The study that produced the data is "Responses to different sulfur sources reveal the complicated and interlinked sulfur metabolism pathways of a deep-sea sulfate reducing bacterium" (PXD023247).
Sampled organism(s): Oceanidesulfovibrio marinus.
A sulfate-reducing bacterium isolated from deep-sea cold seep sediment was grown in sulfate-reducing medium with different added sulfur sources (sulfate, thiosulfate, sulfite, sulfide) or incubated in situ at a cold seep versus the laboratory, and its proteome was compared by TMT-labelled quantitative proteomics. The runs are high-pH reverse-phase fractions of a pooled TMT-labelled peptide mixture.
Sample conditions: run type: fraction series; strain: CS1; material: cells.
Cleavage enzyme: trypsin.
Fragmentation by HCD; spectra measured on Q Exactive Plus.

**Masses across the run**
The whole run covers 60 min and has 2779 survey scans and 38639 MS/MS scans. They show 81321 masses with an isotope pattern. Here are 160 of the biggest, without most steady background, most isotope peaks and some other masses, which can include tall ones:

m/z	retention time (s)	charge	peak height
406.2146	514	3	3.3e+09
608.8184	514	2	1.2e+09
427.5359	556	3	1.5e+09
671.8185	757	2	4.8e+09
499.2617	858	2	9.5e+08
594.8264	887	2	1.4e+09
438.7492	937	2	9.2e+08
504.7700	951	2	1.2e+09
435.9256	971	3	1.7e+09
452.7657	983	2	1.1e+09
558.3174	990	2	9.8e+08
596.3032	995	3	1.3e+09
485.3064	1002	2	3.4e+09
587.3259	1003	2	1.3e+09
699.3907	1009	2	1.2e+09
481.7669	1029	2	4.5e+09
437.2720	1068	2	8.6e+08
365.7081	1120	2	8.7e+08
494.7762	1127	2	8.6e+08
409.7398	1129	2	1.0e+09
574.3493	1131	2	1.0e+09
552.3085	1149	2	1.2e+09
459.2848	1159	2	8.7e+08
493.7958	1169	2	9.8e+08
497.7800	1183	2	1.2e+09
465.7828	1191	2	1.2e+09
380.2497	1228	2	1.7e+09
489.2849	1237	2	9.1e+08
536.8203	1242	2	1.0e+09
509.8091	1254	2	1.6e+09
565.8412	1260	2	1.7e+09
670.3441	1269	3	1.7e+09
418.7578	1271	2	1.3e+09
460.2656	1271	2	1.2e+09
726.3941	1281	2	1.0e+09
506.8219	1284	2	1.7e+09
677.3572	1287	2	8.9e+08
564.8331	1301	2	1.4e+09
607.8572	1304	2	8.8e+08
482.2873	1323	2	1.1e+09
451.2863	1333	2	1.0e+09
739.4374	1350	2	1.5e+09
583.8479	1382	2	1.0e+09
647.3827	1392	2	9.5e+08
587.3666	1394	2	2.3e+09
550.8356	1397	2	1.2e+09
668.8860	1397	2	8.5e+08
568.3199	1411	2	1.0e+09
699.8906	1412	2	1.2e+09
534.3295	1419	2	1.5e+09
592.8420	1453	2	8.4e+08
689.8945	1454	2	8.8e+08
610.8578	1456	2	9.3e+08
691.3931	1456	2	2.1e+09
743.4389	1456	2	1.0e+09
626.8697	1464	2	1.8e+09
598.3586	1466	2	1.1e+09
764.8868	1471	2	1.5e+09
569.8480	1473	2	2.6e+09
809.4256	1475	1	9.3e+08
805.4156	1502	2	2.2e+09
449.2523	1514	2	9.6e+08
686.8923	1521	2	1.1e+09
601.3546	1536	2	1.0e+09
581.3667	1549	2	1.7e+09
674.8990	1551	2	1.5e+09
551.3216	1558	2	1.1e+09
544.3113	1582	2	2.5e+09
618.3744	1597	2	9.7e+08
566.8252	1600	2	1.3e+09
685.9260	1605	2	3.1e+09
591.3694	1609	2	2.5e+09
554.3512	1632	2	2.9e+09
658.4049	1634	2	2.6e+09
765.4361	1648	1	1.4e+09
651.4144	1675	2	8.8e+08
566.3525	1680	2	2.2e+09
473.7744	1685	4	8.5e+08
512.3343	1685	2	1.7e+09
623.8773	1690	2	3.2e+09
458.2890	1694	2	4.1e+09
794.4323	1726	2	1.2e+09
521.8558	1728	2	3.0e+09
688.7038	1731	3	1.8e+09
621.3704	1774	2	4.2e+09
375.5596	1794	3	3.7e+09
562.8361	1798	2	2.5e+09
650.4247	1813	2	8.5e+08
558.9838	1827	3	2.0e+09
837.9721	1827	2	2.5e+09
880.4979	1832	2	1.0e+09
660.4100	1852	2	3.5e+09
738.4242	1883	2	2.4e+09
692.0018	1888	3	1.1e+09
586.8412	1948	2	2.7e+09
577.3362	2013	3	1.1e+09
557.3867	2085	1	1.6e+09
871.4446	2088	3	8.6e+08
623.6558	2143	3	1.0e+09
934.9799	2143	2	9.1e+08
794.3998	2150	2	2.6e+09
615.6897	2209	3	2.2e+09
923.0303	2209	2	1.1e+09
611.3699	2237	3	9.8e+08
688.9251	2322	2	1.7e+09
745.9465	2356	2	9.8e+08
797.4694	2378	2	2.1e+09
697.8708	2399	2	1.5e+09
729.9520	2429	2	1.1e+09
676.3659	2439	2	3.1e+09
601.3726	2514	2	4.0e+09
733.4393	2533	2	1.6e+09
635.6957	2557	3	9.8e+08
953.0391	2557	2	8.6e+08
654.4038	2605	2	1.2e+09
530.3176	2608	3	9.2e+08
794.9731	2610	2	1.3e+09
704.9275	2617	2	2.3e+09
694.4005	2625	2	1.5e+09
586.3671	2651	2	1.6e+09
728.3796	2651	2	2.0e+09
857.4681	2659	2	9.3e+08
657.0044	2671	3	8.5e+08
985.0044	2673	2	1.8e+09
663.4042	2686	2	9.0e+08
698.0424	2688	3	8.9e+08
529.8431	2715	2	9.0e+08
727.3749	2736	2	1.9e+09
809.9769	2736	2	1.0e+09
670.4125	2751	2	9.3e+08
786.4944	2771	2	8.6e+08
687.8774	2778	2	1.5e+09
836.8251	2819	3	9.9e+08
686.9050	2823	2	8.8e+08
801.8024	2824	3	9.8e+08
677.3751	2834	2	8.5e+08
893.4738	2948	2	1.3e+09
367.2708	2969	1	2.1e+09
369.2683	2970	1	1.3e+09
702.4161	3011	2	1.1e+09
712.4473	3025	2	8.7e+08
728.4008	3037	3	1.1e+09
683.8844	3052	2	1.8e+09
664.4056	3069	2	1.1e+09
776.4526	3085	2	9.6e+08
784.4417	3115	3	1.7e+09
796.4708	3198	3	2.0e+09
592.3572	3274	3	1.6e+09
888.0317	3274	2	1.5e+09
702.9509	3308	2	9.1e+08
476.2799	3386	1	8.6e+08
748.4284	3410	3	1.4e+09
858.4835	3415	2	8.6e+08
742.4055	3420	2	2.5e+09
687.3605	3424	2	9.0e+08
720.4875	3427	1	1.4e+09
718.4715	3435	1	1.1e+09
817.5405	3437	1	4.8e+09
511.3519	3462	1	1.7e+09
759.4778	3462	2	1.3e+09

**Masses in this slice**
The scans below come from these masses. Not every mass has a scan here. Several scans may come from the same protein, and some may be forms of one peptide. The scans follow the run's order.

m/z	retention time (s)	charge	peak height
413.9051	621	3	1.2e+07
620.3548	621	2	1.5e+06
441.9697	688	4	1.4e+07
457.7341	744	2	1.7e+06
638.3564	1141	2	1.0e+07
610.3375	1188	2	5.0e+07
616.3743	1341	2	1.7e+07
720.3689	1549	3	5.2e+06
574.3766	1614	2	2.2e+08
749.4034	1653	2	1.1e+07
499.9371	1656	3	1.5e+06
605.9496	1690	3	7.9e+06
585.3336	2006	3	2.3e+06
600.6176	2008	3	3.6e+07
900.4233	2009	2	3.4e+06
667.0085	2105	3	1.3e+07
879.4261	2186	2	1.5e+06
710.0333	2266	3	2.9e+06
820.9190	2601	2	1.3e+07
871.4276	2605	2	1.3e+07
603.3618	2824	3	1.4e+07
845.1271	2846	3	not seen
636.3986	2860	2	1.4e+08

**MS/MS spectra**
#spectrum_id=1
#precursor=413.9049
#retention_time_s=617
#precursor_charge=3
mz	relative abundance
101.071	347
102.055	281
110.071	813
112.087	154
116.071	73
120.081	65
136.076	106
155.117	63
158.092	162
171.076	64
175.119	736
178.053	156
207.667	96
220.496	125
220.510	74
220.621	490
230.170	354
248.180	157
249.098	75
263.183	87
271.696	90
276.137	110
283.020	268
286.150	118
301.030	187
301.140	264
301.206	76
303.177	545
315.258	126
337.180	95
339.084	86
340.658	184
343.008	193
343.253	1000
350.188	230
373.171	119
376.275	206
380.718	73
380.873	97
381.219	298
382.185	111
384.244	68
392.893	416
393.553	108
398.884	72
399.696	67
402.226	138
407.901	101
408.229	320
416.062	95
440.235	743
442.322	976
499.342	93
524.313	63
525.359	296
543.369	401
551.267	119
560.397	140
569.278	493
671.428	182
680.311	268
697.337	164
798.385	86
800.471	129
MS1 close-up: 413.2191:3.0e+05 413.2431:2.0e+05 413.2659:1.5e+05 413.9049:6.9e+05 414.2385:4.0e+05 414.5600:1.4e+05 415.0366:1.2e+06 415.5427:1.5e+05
Candidate: (tmt)-LVTQEHQR (0.99)
Peaks accounted for: 101.071 [imm(Q)], 102.055 [imm(E)], 110.071 [imm(H)], 112.087 [imm(R-NH3)], 158.092 [y1-NH3], 175.119 [y1], 220.621 [y3^2+], 230.170 [cleaved tag], 276.137 [y4-H2O^2+], 286.150 [y2-NH3], 303.177 [y2], 315.258 [a1], 340.658 [y5-NH3^2+], 343.253 [b1], 399.696 [y6^2+], 407.901 [precursor-H2O^3+], 408.229 [precursor-NH3^3+], 440.235 [y3], 442.322 [b2], 525.359 [b3-H2O], 543.369 [b3], 551.267 [y4-H2O], 569.278 [y4], 671.428 [b4], 680.311 [y5-NH3], 697.337 [y5], 798.385 [y6], 800.471 [b5]

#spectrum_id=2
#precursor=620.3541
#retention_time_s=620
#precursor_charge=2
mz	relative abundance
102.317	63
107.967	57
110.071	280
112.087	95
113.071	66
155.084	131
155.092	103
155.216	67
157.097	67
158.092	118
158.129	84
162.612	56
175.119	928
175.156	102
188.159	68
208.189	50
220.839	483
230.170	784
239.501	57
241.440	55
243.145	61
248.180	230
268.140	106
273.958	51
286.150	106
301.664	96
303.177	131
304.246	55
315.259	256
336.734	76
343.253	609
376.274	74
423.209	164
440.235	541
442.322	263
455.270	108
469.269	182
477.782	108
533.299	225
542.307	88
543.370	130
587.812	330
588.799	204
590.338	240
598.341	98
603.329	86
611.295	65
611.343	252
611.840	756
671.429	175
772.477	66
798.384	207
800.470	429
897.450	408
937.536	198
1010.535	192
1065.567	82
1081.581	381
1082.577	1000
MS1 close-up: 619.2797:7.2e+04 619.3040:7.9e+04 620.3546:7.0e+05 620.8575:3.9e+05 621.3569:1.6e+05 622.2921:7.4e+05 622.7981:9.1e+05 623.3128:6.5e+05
Same neutral mass as scan 1, at another charge and at about the same time. Shared peaks include scan 1's b2, b3, b4, b5, y1, y2, y3 and y6.
Candidate: (tmt)-LVTQEHQR (0.99)
Peaks accounted for: 110.071 [imm(H)], 112.087 [imm(R-NH3)], 158.092 [y1-NH3], 175.119 [y1], 230.170 [cleaved tag], 286.150 [y2-NH3], 303.177 [y2], 315.259 [a1], 343.253 [b1], 423.209 [y3-NH3], 440.235 [y3], 442.322 [b2], 469.269 [b6^2+], 533.299 [b7^2+], 543.370 [b3], 611.343 [precursor-H2O^2+], 611.840 [precursor-NH3^2+], 671.429 [b4], 772.477 [a5], 798.384 [y6], 800.470 [b5], 897.450 [y7], 937.536 [b6]

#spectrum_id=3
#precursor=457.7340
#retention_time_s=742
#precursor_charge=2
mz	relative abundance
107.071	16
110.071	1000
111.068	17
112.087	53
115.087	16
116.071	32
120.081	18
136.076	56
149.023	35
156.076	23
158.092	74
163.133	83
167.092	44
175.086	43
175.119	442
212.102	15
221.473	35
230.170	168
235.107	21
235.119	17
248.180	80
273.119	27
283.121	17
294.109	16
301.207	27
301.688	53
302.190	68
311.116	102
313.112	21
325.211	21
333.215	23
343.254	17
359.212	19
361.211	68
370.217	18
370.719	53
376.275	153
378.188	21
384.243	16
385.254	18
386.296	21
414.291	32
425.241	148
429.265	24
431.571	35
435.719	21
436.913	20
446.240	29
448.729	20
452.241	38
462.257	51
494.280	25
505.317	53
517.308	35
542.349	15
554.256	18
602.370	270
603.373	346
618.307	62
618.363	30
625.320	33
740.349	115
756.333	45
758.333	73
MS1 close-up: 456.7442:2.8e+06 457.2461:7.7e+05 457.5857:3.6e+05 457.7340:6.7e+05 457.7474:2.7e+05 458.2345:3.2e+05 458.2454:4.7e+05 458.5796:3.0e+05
Candidate: no confident match

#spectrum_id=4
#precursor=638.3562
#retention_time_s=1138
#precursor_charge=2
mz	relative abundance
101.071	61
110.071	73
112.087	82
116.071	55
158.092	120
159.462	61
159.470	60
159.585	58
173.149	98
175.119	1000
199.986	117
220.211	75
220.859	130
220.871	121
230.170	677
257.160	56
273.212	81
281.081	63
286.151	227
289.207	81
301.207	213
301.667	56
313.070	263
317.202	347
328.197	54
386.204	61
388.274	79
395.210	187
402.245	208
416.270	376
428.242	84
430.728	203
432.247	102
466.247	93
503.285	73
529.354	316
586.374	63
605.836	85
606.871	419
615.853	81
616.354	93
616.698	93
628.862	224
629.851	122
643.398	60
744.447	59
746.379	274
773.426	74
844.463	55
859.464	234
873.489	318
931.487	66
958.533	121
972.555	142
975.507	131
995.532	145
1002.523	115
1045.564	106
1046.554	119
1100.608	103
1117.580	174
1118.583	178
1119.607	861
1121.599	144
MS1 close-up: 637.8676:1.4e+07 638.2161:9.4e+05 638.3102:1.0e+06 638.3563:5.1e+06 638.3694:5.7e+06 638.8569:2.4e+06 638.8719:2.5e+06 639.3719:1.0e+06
Candidate: (tmt)-AMANTAAAAVR (0.99)
Peaks accounted for: 112.087 [imm(R-NH3)], 158.092 [y1-NH3], 175.119 [y1], 230.170 [cleaved tag], 257.160 [y2-NH3], 273.212 [a1], 301.207 [b1], 328.197 [y3-NH3], 432.247 [b2], 503.285 [b3], 773.426 [y8], 844.463 [y9], 931.487 [b8], 975.507 [y10], 1002.523 [b9]

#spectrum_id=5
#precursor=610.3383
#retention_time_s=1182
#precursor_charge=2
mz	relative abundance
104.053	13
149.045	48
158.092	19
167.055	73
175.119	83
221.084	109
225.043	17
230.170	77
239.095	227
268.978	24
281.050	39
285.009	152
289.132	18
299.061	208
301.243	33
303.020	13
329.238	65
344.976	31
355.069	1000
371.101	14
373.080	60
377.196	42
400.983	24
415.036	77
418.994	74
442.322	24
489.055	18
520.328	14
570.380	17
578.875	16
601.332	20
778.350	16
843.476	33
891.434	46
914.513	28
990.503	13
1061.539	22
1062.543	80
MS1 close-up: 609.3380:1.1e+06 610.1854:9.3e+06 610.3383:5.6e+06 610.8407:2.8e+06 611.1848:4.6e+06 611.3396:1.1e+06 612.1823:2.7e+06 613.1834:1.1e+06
Candidate: (tmt)-VIQSGEAMR (0.99)
Peaks accounted for: 104.053 [imm(M)], 158.092 [y1-NH3], 175.119 [y1], 230.170 [cleaved tag], 289.132 [y2-NH3], 301.243 [a1], 329.238 [b1], 377.196 [y3], 442.322 [b2], 570.380 [b3], 601.332 [precursor-H2O^2+], 778.350 [y7], 843.476 [b6], 891.434 [y8], 914.513 [b7]

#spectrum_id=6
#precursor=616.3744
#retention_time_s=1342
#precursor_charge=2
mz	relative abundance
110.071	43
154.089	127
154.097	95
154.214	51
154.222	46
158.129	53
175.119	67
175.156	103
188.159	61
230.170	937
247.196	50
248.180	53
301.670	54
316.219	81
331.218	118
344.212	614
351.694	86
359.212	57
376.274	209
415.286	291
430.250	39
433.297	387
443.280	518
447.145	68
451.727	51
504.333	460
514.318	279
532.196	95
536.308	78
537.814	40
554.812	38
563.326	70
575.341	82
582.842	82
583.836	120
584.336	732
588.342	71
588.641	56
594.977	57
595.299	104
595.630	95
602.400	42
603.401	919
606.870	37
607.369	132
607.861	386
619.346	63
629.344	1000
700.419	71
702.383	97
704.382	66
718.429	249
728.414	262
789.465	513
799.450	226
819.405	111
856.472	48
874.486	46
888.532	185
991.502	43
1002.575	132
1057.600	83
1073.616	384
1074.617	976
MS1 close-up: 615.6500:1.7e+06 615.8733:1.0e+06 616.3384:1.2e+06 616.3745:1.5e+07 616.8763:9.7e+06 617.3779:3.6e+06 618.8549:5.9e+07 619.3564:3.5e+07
Candidate: (tmt)-NVADVAGK(tmt) (0.99)
Peaks accounted for: 230.170 [cleaved tag], 316.219 [a1], 344.212 [b1], 376.274 [y1], 415.286 [a2], 433.297 [y2], 443.280 [b2], 504.333 [y3], 514.318 [b3], 603.401 [y4], 607.369 [precursor-H2O^2+], 607.861 [precursor-NH3^2+], 629.344 [b4], 700.419 [y5-H2O], 718.429 [y5], 728.414 [b5], 789.465 [y6], 799.450 [b6], 856.472 [b7], 888.532 [y7]

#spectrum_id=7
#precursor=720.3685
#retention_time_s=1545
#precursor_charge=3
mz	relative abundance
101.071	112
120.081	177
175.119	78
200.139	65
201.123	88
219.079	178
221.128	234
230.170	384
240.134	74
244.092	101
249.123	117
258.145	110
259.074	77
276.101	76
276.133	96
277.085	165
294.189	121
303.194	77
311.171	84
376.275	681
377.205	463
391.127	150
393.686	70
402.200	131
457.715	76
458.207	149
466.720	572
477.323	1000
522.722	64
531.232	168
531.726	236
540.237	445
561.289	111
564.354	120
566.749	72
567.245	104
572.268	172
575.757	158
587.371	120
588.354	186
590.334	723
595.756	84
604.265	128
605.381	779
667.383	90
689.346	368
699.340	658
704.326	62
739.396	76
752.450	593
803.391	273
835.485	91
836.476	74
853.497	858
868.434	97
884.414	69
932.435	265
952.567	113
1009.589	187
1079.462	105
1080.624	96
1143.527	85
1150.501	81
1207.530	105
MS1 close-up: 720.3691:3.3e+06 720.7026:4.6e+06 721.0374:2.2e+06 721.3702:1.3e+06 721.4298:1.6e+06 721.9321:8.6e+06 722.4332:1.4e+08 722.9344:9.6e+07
Candidate: (tmt)-M(ox)PSQNEM(ox)AGVTFQTK(tmt) (0.99)
Peaks accounted for: 101.071 [imm(Q)], 120.081 [imm(F)], 201.123 [int(VT)], 219.079 [int(M(ox)A)], 221.128 [int(TF-CO)], 230.170 [cleaved tag], 240.134 [int(GVT-H2O)], 244.092 [int(NE)], 249.123 [int(TF)], 258.145 [int(GVT)], 259.074 [int(EM(ox)-H2O)], 276.101 [int(M(ox)AG)], 276.133 [int(FQ)], 277.085 [int(EM(ox))], 294.189 [y3-H2O^2+], 303.194 [y3^2+], 376.275 [y1], 377.205 [b1], 391.127 [int(NEM(ox))], 477.323 [y2], 561.289 [b3], 587.371 [y3-H2O], 588.354 [y3-NH3], 605.381 [y3], 689.346 [b4], 739.396 [b5-CH4SO], 752.450 [y4], 803.391 [b5], 835.485 [y5-H2O], 836.476 [y5-NH3], 853.497 [y5], 868.434 [b6-CH4SO], 932.435 [b6], 952.567 [y6], 1009.589 [y7], 1079.462 [b7], 1080.624 [y8], 1143.527 [b9-CH4SO], 1150.501 [b8], 1207.530 [b9]

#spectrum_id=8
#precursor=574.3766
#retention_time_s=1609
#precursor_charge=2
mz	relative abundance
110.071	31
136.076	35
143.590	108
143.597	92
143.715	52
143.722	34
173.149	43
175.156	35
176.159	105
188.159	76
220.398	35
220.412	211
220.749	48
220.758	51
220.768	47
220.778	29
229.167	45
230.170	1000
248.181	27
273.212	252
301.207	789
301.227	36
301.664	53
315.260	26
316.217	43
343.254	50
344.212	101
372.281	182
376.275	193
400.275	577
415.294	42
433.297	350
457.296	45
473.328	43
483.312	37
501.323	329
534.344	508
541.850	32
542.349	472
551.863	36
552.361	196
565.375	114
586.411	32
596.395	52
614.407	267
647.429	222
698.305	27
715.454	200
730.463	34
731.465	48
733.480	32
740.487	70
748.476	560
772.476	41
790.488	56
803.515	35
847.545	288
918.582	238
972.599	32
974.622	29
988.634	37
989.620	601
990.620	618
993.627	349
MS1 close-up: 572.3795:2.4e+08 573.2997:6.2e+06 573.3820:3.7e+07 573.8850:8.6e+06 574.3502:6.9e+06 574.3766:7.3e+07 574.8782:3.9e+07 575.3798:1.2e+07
Candidate: (tmt)-AVTLTGK(tmt) (0.99)
Peaks accounted for: 230.170 [cleaved tag], 273.212 [a1], 301.207 [b1], 372.281 [a2], 376.275 [y1], 400.275 [b2], 433.297 [y2], 473.328 [a3], 483.312 [b3-H2O], 501.323 [b3], 534.344 [y3], 565.375 [precursor-H2O^2+], 586.411 [a4], 596.395 [b4-H2O], 614.407 [b4], 647.429 [y4], 715.454 [b5], 730.463 [y5-H2O], 748.476 [y5], 772.476 [b6], 847.545 [y6]

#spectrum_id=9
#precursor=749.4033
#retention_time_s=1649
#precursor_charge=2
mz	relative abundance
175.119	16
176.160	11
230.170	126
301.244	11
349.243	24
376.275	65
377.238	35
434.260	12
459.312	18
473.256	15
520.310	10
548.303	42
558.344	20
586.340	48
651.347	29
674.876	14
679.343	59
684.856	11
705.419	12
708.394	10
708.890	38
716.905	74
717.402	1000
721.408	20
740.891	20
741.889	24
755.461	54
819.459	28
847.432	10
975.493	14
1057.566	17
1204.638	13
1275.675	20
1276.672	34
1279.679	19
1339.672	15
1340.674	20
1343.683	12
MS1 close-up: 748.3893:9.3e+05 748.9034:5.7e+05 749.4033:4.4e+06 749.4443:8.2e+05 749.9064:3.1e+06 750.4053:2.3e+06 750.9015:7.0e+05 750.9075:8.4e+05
Candidate: (tmt)-FGNMPAQM(ox)K(tmt) (0.99)
Peaks accounted for: 230.170 [cleaved tag], 349.243 [a1], 376.275 [y1], 377.238 [b1], 434.260 [b2], 459.312 [y2-CH4SO], 520.310 [a3], 548.303 [b3], 651.347 [a4], 679.343 [b4], 717.402 [precursor-CH4SO^2+], 740.891 [precursor-NH3^2+], 755.461 [y5-CH4SO], 819.459 [y5], 847.432 [b6], 975.493 [b7], 1057.566 [y8-CH4SO]

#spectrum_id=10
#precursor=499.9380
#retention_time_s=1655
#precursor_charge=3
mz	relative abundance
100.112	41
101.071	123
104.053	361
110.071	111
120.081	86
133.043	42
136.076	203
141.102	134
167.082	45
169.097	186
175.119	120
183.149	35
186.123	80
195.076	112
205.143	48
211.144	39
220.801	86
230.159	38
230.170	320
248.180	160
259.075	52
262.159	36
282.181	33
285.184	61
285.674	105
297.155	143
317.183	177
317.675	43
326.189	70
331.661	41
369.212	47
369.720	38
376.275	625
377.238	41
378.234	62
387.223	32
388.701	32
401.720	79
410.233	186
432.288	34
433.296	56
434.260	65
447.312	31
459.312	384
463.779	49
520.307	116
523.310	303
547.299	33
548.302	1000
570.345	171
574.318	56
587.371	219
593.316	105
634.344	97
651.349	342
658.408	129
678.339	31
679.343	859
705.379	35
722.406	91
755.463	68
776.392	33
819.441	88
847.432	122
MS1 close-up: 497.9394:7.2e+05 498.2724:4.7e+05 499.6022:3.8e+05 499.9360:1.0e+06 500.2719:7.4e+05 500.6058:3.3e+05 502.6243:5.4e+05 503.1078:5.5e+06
The same neutral mass as scan 9, in a different charge state and at about the same time. Recurring here: that scan's b1, b2, b3, b4, b6 and y1.
Candidate: (tmt)-FGNMPAQM(ox)K(tmt) (0.99)
Peaks accounted for: 101.071 [imm(Q)], 104.053 [imm(M)], 120.081 [imm(F)], 141.102 [int(PA-CO)], 169.097 [int(PA)], 230.159 [y2-CH4SO^2+], 230.170 [cleaved tag], 262.159 [y2^2+], 297.155 [int(PAQ)], 317.675 [y3-NH3^2+], 326.189 [y3^2+], 376.275 [y1], 377.238 [b1], 378.234 [y5-CH4SO^2+], 401.720 [y5-NH3^2+], 410.233 [y5^2+], 434.260 [b2], 459.312 [y2-CH4SO], 520.307 [a3], 523.310 [y2], 548.302 [b3], 587.371 [y3-CH4SO], 634.344 [y3-NH3], 651.349 [a4], 658.408 [y4-CH4SO], 679.343 [b4], 705.379 [y4-NH3], 722.406 [y4], 755.463 [y5-CH4SO], 776.392 [b5], 819.441 [a6], 847.432 [b6]

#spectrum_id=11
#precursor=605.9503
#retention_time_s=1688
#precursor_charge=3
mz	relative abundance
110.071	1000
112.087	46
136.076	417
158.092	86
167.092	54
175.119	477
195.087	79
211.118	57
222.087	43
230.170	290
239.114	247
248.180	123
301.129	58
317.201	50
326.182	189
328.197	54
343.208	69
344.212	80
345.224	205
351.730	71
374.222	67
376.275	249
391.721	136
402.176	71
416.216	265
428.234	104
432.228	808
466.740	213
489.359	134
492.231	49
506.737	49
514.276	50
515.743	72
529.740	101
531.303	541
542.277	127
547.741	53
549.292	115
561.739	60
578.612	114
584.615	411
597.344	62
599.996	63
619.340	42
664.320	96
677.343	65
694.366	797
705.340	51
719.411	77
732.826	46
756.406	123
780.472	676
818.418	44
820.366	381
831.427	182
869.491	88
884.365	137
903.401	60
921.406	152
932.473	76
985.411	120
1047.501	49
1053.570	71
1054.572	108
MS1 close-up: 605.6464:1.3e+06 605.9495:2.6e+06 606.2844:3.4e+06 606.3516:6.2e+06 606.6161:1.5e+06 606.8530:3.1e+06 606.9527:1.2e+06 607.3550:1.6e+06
Candidate: (tmt)-M(ox)DNYDTHYWGLR (0.99)
Peaks accounted for: 110.071 [imm(H)], 112.087 [imm(R-NH3)], 136.076 [imm(Y)], 158.092 [y1-NH3], 175.119 [y1], 211.118 [int(TH-CO)], 230.170 [cleaved tag], 239.114 [int(TH)], 301.129 [int(HY)], 328.197 [y3-NH3], 345.224 [y3], 402.176 [int(THY)], 416.216 [y6^2+], 428.234 [b2-CH4SO], 466.740 [y7^2+], 492.231 [b2], 514.276 [y4-NH3], 515.743 [y8-NH3^2+], 531.303 [y4], 542.277 [b3-CH4SO], 561.739 [b7^2+], 584.615 [precursor-CH4SO^3+], 677.343 [y5-NH3], 694.366 [y5], 705.340 [b4-CH4SO], 820.366 [b5-CH4SO], 831.427 [y6], 884.365 [b5], 932.473 [y7], 985.411 [b6], 1047.501 [y8]

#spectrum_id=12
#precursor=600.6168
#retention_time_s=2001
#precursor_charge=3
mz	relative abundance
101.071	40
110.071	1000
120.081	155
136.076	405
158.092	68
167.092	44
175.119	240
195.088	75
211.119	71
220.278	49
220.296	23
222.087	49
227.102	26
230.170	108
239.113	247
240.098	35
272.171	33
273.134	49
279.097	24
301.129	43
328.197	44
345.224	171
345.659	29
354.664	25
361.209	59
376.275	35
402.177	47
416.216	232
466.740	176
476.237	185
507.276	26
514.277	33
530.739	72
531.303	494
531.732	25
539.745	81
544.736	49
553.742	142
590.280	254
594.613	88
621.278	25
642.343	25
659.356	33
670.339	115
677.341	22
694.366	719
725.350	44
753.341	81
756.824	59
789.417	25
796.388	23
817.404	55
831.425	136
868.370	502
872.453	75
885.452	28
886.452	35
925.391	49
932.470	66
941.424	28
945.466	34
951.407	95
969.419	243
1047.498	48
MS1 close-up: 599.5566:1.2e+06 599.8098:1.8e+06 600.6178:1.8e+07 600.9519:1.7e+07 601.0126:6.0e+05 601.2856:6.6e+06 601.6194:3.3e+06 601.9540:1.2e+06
Relative to scan 11, the neutral mass is about 16.00 Da lighter. Shared peaks include that scan's y3, y4, y5, y6, y6^2+, y7, y7^2+ and y8. Moved by the same mass, divided by the ion's charge: scan 11's b2 to 476.237, b5 to 868.370, b6 to 969.419, b7^2+ to 553.742.
Candidate: (tmt)-MDNYDTHYWGLR (0.99)
Peaks accounted for: 110.071 [imm(H)], 136.076 [imm(Y)], 158.092 [y1-NH3], 175.119 [y1], 211.119 [int(TH-CO)], 230.170 [cleaved tag], 239.113 [int(TH)], 273.134 [int(HY-CO)], 279.097 [int(YD)], 301.129 [int(HY)], 328.197 [y3-NH3], 345.224 [y3], 361.209 [b1], 402.177 [int(THY)], 416.216 [y6^2+], 466.740 [y7^2+], 476.237 [b2], 514.277 [y4-NH3], 531.303 [y4], 544.736 [b7-H2O^2+], 553.742 [b7^2+], 590.280 [b3], 594.613 [precursor-H2O^3+], 677.341 [y5-NH3], 694.366 [y5], 725.350 [a4], 753.341 [b4], 756.824 [b10^2+], 831.425 [y6], 868.370 [b5], 932.470 [y7], 941.424 [a6], 951.407 [b6-H2O], 969.419 [b6], 1047.498 [y8]

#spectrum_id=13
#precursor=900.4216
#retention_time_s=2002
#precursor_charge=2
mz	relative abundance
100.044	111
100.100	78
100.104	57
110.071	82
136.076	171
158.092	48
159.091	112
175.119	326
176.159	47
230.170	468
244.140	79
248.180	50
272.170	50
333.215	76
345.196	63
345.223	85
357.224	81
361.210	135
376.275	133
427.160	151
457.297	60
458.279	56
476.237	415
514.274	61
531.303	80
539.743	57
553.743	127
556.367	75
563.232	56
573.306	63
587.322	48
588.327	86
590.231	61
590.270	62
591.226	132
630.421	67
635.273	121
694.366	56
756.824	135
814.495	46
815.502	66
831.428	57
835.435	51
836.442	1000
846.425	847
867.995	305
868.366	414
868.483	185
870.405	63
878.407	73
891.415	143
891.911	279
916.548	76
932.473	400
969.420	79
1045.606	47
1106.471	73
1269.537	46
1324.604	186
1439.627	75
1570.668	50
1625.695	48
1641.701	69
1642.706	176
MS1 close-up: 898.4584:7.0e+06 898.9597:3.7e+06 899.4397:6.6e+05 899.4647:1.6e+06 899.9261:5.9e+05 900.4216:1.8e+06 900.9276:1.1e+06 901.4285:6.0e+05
Same neutral mass as scan 12, at another charge and at about the same time. Recurring here: scan 12's b7^2+, b10^2+, y1, y3, y4, y5, y6 and y7.
Candidate: (tmt)-MDNYDTHYWGLR (0.99)
Peaks accounted for: 110.071 [imm(H)], 136.076 [imm(Y)], 158.092 [y1-NH3], 159.091 [imm(W)], 175.119 [y1], 230.170 [cleaved tag], 333.215 [a1], 345.223 [y3], 361.210 [b1], 476.237 [b2], 514.274 [y4-NH3], 531.303 [y4], 553.743 [b7^2+], 635.273 [b8^2+], 694.366 [y5], 756.824 [b10^2+], 831.428 [y6], 868.366 [b5], 891.415 [precursor-H2O^2+], 891.911 [precursor-NH3^2+], 932.473 [y7], 969.420 [b6], 1106.471 [b7], 1269.537 [b8], 1324.604 [y10], 1439.627 [y11]

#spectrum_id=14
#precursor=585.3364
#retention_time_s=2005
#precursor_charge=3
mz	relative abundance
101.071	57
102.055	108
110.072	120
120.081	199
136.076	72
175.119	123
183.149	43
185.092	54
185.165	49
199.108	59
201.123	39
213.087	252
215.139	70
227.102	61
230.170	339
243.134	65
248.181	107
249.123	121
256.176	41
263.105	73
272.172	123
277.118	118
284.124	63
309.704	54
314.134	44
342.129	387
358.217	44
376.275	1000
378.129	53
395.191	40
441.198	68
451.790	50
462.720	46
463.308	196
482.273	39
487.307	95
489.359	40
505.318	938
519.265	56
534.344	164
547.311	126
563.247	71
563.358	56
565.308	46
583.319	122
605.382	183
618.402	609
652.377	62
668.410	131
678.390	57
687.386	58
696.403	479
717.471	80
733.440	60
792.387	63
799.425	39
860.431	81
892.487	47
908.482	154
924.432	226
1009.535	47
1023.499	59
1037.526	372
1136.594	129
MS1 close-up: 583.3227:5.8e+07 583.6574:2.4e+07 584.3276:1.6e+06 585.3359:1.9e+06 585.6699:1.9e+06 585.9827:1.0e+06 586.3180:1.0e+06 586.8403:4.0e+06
Candidate: RVPETLPDEVLEK(tmt) (0.99)
Peaks accounted for: 102.055 [imm(E)], 120.081 [b2-NH3^2+], 185.092 [int(PD-CO)], 199.108 [int(PE-CO)], 213.087 [int(PD)], 215.139 [int(TL)], 227.102 [int(PE)], 230.170 [cleaved tag], 243.134 [int(LE)], 256.176 [b2], 309.704 [y3^2+], 342.129 [int(PDE)], 376.275 [y1], 441.198 [int(PDEV)], 482.273 [b4], 487.307 [y2-H2O], 505.318 [y2], 519.265 [b9^2+], 565.308 [b5-H2O], 583.319 [b5], 618.402 [y3], 668.410 [a6], 678.390 [b6-H2O], 696.403 [b6], 717.471 [y4], 908.482 [b8], 1009.535 [a9], 1037.526 [b9], 1136.594 [b10]

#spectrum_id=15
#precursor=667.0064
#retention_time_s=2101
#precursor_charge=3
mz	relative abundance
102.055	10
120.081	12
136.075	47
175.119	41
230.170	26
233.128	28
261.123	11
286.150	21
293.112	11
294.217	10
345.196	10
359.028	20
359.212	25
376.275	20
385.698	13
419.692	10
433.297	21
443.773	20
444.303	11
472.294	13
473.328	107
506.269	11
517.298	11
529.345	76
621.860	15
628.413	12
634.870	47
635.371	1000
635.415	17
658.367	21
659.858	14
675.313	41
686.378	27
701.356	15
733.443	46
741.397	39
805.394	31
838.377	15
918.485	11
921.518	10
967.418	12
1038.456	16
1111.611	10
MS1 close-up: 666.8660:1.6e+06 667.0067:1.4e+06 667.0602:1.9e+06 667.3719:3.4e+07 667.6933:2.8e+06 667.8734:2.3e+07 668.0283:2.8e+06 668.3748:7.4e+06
Candidate: (tmt)-N(deam)DSQYEALDPYPK(tmt) (0.98)
Peaks accounted for: 102.055 [imm(E)], 136.075 [imm(Y)], 230.170 [cleaved tag], 345.196 [b1], 376.275 [y1], 473.328 [y2], 675.313 [b4], 733.443 [y4], 838.377 [b5], 967.418 [b6], 1038.456 [b7]

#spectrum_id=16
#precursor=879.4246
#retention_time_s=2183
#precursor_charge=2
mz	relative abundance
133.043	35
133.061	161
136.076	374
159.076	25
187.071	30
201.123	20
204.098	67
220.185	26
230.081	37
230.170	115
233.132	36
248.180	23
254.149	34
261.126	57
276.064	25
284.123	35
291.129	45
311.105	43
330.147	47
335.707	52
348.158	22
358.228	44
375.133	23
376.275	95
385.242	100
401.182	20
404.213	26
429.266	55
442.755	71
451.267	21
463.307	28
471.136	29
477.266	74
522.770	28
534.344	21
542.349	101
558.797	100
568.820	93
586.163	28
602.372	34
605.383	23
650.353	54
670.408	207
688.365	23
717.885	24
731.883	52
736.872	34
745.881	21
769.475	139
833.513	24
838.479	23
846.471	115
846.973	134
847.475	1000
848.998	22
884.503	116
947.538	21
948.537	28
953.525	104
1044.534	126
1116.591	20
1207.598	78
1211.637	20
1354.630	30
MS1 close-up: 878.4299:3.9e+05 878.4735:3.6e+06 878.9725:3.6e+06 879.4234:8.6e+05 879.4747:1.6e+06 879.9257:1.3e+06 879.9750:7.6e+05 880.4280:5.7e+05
Candidate: (tmt)-QALQVDC(cam)YM(ox)LSAN (0.99)
Peaks accounted for: 133.043 [imm(C(cam))], 133.061 [y1], 136.076 [imm(Y)], 187.071 [y2-NH3], 204.098 [y2], 230.170 [cleaved tag], 291.129 [y3], 330.147 [int(M(ox)LS-H2O)], 348.158 [int(M(ox)LS)], 358.228 [b1], 375.133 [int(VDC(cam))], 404.213 [y4], 429.266 [b2], 471.136 [int(C(cam)YM(ox))], 542.349 [b3], 586.163 [int(DC(cam)YM(ox))], 670.408 [b4], 769.475 [b5], 884.503 [b6], 1044.534 [b7], 1207.598 [b8], 1354.630 [b9]

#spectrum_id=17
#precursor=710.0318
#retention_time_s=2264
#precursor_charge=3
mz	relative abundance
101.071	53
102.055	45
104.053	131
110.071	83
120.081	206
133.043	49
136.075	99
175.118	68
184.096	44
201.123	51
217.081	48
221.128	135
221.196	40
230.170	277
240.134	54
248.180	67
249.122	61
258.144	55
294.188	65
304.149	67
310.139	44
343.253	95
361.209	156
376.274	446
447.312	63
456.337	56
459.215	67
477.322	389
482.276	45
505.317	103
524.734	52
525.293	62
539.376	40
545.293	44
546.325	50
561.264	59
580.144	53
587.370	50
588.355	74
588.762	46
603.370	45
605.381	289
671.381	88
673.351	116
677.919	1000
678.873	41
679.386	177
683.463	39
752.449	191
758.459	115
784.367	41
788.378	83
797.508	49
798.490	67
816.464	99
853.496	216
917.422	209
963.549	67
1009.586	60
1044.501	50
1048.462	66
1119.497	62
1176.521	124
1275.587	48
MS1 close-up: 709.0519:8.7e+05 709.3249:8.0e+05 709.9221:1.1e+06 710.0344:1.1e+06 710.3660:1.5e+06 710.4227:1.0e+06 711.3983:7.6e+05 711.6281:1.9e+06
Against scan 7, this peptide measures about 31.01 Da lighter. Recurring here: scan 7's y1, y2, y3, y4, y5 and y7. Shifted by that mass: scan 7's b7 to 1048.462, b8 to 1119.497, b9 to 1176.521.
Candidate: (tmt)-MPSQN(deam)EMAGVTFQTK(tmt) (0.98)
Peaks accounted for: 101.071 [imm(Q)], 102.055 [imm(E)], 104.053 [imm(M)], 120.081 [imm(F)], 201.123 [int(VT)], 221.128 [int(TF-CO)], 230.170 [cleaved tag], 240.134 [int(GVT-H2O)], 249.122 [int(TF)], 258.144 [int(GVT)], 294.188 [y3-H2O^2+], 361.209 [b1], 376.274 [y1], 477.322 [y2], 545.293 [b3], 587.370 [y3-H2O], 588.355 [y3-NH3], 605.381 [y3], 673.351 [b4], 752.449 [y4], 788.378 [b5], 853.496 [y5], 917.422 [b6], 1009.586 [y7], 1048.462 [b7], 1119.497 [b8], 1176.521 [b9], 1275.587 [b10]

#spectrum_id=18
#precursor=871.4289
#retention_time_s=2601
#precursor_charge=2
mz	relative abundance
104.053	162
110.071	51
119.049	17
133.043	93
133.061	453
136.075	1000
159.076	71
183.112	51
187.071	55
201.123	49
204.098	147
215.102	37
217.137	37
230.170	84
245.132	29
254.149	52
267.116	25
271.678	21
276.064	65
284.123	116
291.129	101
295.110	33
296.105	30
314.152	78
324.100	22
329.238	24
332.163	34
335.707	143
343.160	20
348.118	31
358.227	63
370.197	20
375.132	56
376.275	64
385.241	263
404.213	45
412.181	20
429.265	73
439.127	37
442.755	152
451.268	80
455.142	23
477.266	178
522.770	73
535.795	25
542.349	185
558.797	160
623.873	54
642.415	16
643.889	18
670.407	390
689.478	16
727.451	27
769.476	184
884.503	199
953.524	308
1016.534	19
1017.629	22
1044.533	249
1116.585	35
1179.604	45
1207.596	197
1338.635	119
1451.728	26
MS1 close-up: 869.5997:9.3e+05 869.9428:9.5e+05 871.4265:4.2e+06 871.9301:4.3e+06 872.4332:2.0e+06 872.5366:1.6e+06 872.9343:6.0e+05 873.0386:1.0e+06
Relative to scan 16, the neutral mass is about 15.99 Da lighter. Recurring here: that scan's b5, b6, b7, b8, y1, y2, y3 and y4. Moved by the same mass: that scan's b9 to 1338.635.
Candidate: (tmt)-QALQVDC(cam)YMLSAN (0.99)
Peaks accounted for: 104.053 [imm(M)], 133.043 [imm(C(cam))], 133.061 [y1], 136.075 [imm(Y)], 159.076 [int(SA)], 183.112 [int(LS-H2O)], 187.071 [y2-NH3], 201.123 [int(LS)], 204.098 [y2], 215.102 [int(VD)], 217.137 [int(ML-CO)], 230.170 [cleaved tag], 245.132 [int(ML)], 267.116 [int(YM-CO)], 276.064 [int(DC(cam))], 291.129 [y3], 295.110 [int(YM)], 296.105 [int(C(cam)Y-CO)], 314.152 [int(MLS-H2O)], 324.100 [int(C(cam)Y)], 332.163 [int(MLS)], 343.160 [int(QVD)], 358.227 [b1], 375.132 [int(VDC(cam))], 404.213 [y4], 429.265 [b2], 439.127 [int(DC(cam)Y)], 455.142 [int(C(cam)YM)], 542.349 [b3], 642.415 [a4], 670.407 [b4], 769.476 [b5], 884.503 [b6], 1016.534 [a7], 1044.533 [b7], 1179.604 [a8], 1207.596 [b8], 1338.635 [b9], 1451.728 [b10]

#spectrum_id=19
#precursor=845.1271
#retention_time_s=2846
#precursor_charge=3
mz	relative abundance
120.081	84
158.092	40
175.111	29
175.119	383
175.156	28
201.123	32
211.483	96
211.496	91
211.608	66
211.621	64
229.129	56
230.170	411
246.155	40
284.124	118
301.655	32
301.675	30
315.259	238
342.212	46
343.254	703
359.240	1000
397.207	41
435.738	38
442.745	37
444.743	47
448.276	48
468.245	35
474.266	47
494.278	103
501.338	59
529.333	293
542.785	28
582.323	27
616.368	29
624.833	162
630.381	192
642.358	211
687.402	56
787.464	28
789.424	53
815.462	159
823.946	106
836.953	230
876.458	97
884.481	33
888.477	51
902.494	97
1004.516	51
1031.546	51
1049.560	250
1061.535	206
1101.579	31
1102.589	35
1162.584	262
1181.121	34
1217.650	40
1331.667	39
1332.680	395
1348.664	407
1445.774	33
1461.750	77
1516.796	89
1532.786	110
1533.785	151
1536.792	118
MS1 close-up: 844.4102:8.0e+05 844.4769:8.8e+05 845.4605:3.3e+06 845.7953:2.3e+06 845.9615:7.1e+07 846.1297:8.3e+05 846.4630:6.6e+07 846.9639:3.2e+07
Candidate: no confident match
Several fragments fit a peptide of similar m/z: (tmt)-LWTGQSFPADLAR (2+, m/z 845.96): 175.119 [y1], 246.155 [y2], 359.240 [y3], 474.266 [y4], 529.333 [b2], 630.381 [b3], 642.358 [y6], 687.402 [b4], 789.424 [y7], 815.462 [b5], 876.458 [y8], 902.494 [b6], 1004.516 [y9], 1049.560 [b7], 1061.535 [y10], 1162.584 [y11], 1217.650 [b9], 1332.680 [b10], 1348.664 [y12], 1516.796 [b12]

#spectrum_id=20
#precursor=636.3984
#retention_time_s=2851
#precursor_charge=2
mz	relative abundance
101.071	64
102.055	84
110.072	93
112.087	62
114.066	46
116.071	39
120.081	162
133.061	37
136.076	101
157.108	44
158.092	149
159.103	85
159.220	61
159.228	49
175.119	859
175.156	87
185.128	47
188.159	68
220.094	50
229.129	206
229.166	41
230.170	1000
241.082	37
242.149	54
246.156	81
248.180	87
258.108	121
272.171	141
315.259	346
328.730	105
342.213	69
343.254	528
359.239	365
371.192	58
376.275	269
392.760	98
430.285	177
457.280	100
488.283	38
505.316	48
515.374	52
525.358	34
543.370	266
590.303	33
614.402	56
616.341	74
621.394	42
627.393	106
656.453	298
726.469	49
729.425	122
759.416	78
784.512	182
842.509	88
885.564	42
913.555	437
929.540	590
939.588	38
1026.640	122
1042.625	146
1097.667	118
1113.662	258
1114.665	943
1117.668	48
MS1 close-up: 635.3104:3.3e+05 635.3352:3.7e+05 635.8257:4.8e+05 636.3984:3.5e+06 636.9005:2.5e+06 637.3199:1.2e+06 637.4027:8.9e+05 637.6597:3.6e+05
Candidate: (tmt)-ISIIQEIAR (0.99)
Peaks accounted for: 101.071 [imm(Q)], 102.055 [imm(E)], 112.087 [imm(R-NH3)], 157.108 [y1-H2O], 158.092 [y1-NH3], 175.119 [y1], 185.128 [int(IA)], 229.129 [y2-NH3], 230.170 [cleaved tag], 242.149 [int(IQ)], 246.156 [y2], 258.108 [int(QE)], 315.259 [a1], 342.213 [y3-NH3], 343.254 [b1], 359.239 [y3], 371.192 [int(IQE)], 430.285 [b2], 488.283 [y4], 515.374 [a3], 525.358 [b3-H2O], 543.370 [b3], 616.341 [y5], 627.393 [precursor-H2O^2+], 656.453 [b4], 729.425 [y6], 784.512 [b5], 842.509 [y7], 885.564 [a6], 913.555 [b6], 929.540 [y8], 1026.640 [b7], 1097.667 [b8]

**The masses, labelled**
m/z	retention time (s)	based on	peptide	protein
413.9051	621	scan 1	(tmt)-LVTQEHQR	HAMP domain-containing protein (A0ABX6NGG2)
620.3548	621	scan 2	(tmt)-LVTQEHQR	HAMP domain-containing protein (A0ABX6NGG2)
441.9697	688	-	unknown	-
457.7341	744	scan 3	unknown	-
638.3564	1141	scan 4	(tmt)-AMANTAAAAVR	wrbA
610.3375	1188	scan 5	(tmt)-VIQSGEAMR	HAMP domain-containing protein (A0ABX6NGG2)
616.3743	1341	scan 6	(tmt)-NVADVAGK(tmt)	HAMP domain-containing protein (A0ABX6NGG2)
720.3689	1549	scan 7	(tmt)-M(ox)PSQNEM(ox)AGVTFQTK(tmt)	wrbA
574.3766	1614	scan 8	(tmt)-AVTLTGK(tmt)	Lactate utilization protein (A0ABX6NFD5)
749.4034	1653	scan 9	(tmt)-FGNMPAQM(ox)K(tmt)	wrbA
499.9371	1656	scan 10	(tmt)-FGNMPAQM(ox)K(tmt)	wrbA
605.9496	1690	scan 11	(tmt)-M(ox)DNYDTHYWGLR	Lactate utilization protein (A0ABX6NFD5)
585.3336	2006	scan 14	RVPETLPDEVLEK(tmt)	wrbA
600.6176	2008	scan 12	(tmt)-MDNYDTHYWGLR	Lactate utilization protein (A0ABX6NFD5)
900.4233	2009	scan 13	(tmt)-MDNYDTHYWGLR	Lactate utilization protein (A0ABX6NFD5)
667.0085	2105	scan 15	(tmt)-N(deam)DSQYEALDPYPK(tmt)	Lactate utilization protein (A0ABX6NFD5)
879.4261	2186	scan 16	(tmt)-QALQVDC(cam)YM(ox)LSAN	Lactate utilization protein (A0ABX6NFD5)
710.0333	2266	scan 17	(tmt)-MPSQN(deam)EMAGVTFQTK(tmt)	wrbA
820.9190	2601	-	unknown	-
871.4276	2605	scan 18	(tmt)-QALQVDC(cam)YMLSAN	Lactate utilization protein (A0ABX6NFD5)
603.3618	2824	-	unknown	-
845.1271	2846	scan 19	unknown	-
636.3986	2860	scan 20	(tmt)-ISIIQEIAR	HAMP domain-containing protein (A0ABX6NGG2)

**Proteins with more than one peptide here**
- Scans 1, 2, 5, 6 and 20: 4 peptides of HAMP domain-containing protein (E8L03_12590, A0ABX6NGG2). These scans cover residues 147-154, 214-222, 366-373 and 498-506 of its 704 residues.
- Scans 4, 7, 9, 10, 14 and 17: 4 peptides of NAD(P)H:quinone oxidoreductase (wrbA, A0ABX6NCL7). These scans cover residues 16-26, 37-49, 84-92 and 178-192 of its 203 residues.
- Scans 8, 11, 12, 13, 15, 16 and 18: 4 peptides of Lactate utilization protein (E8L03_04905, A0ABX6NFD5). These scans cover residues 1-12, 72-84 and 97-116 of its 217 residues.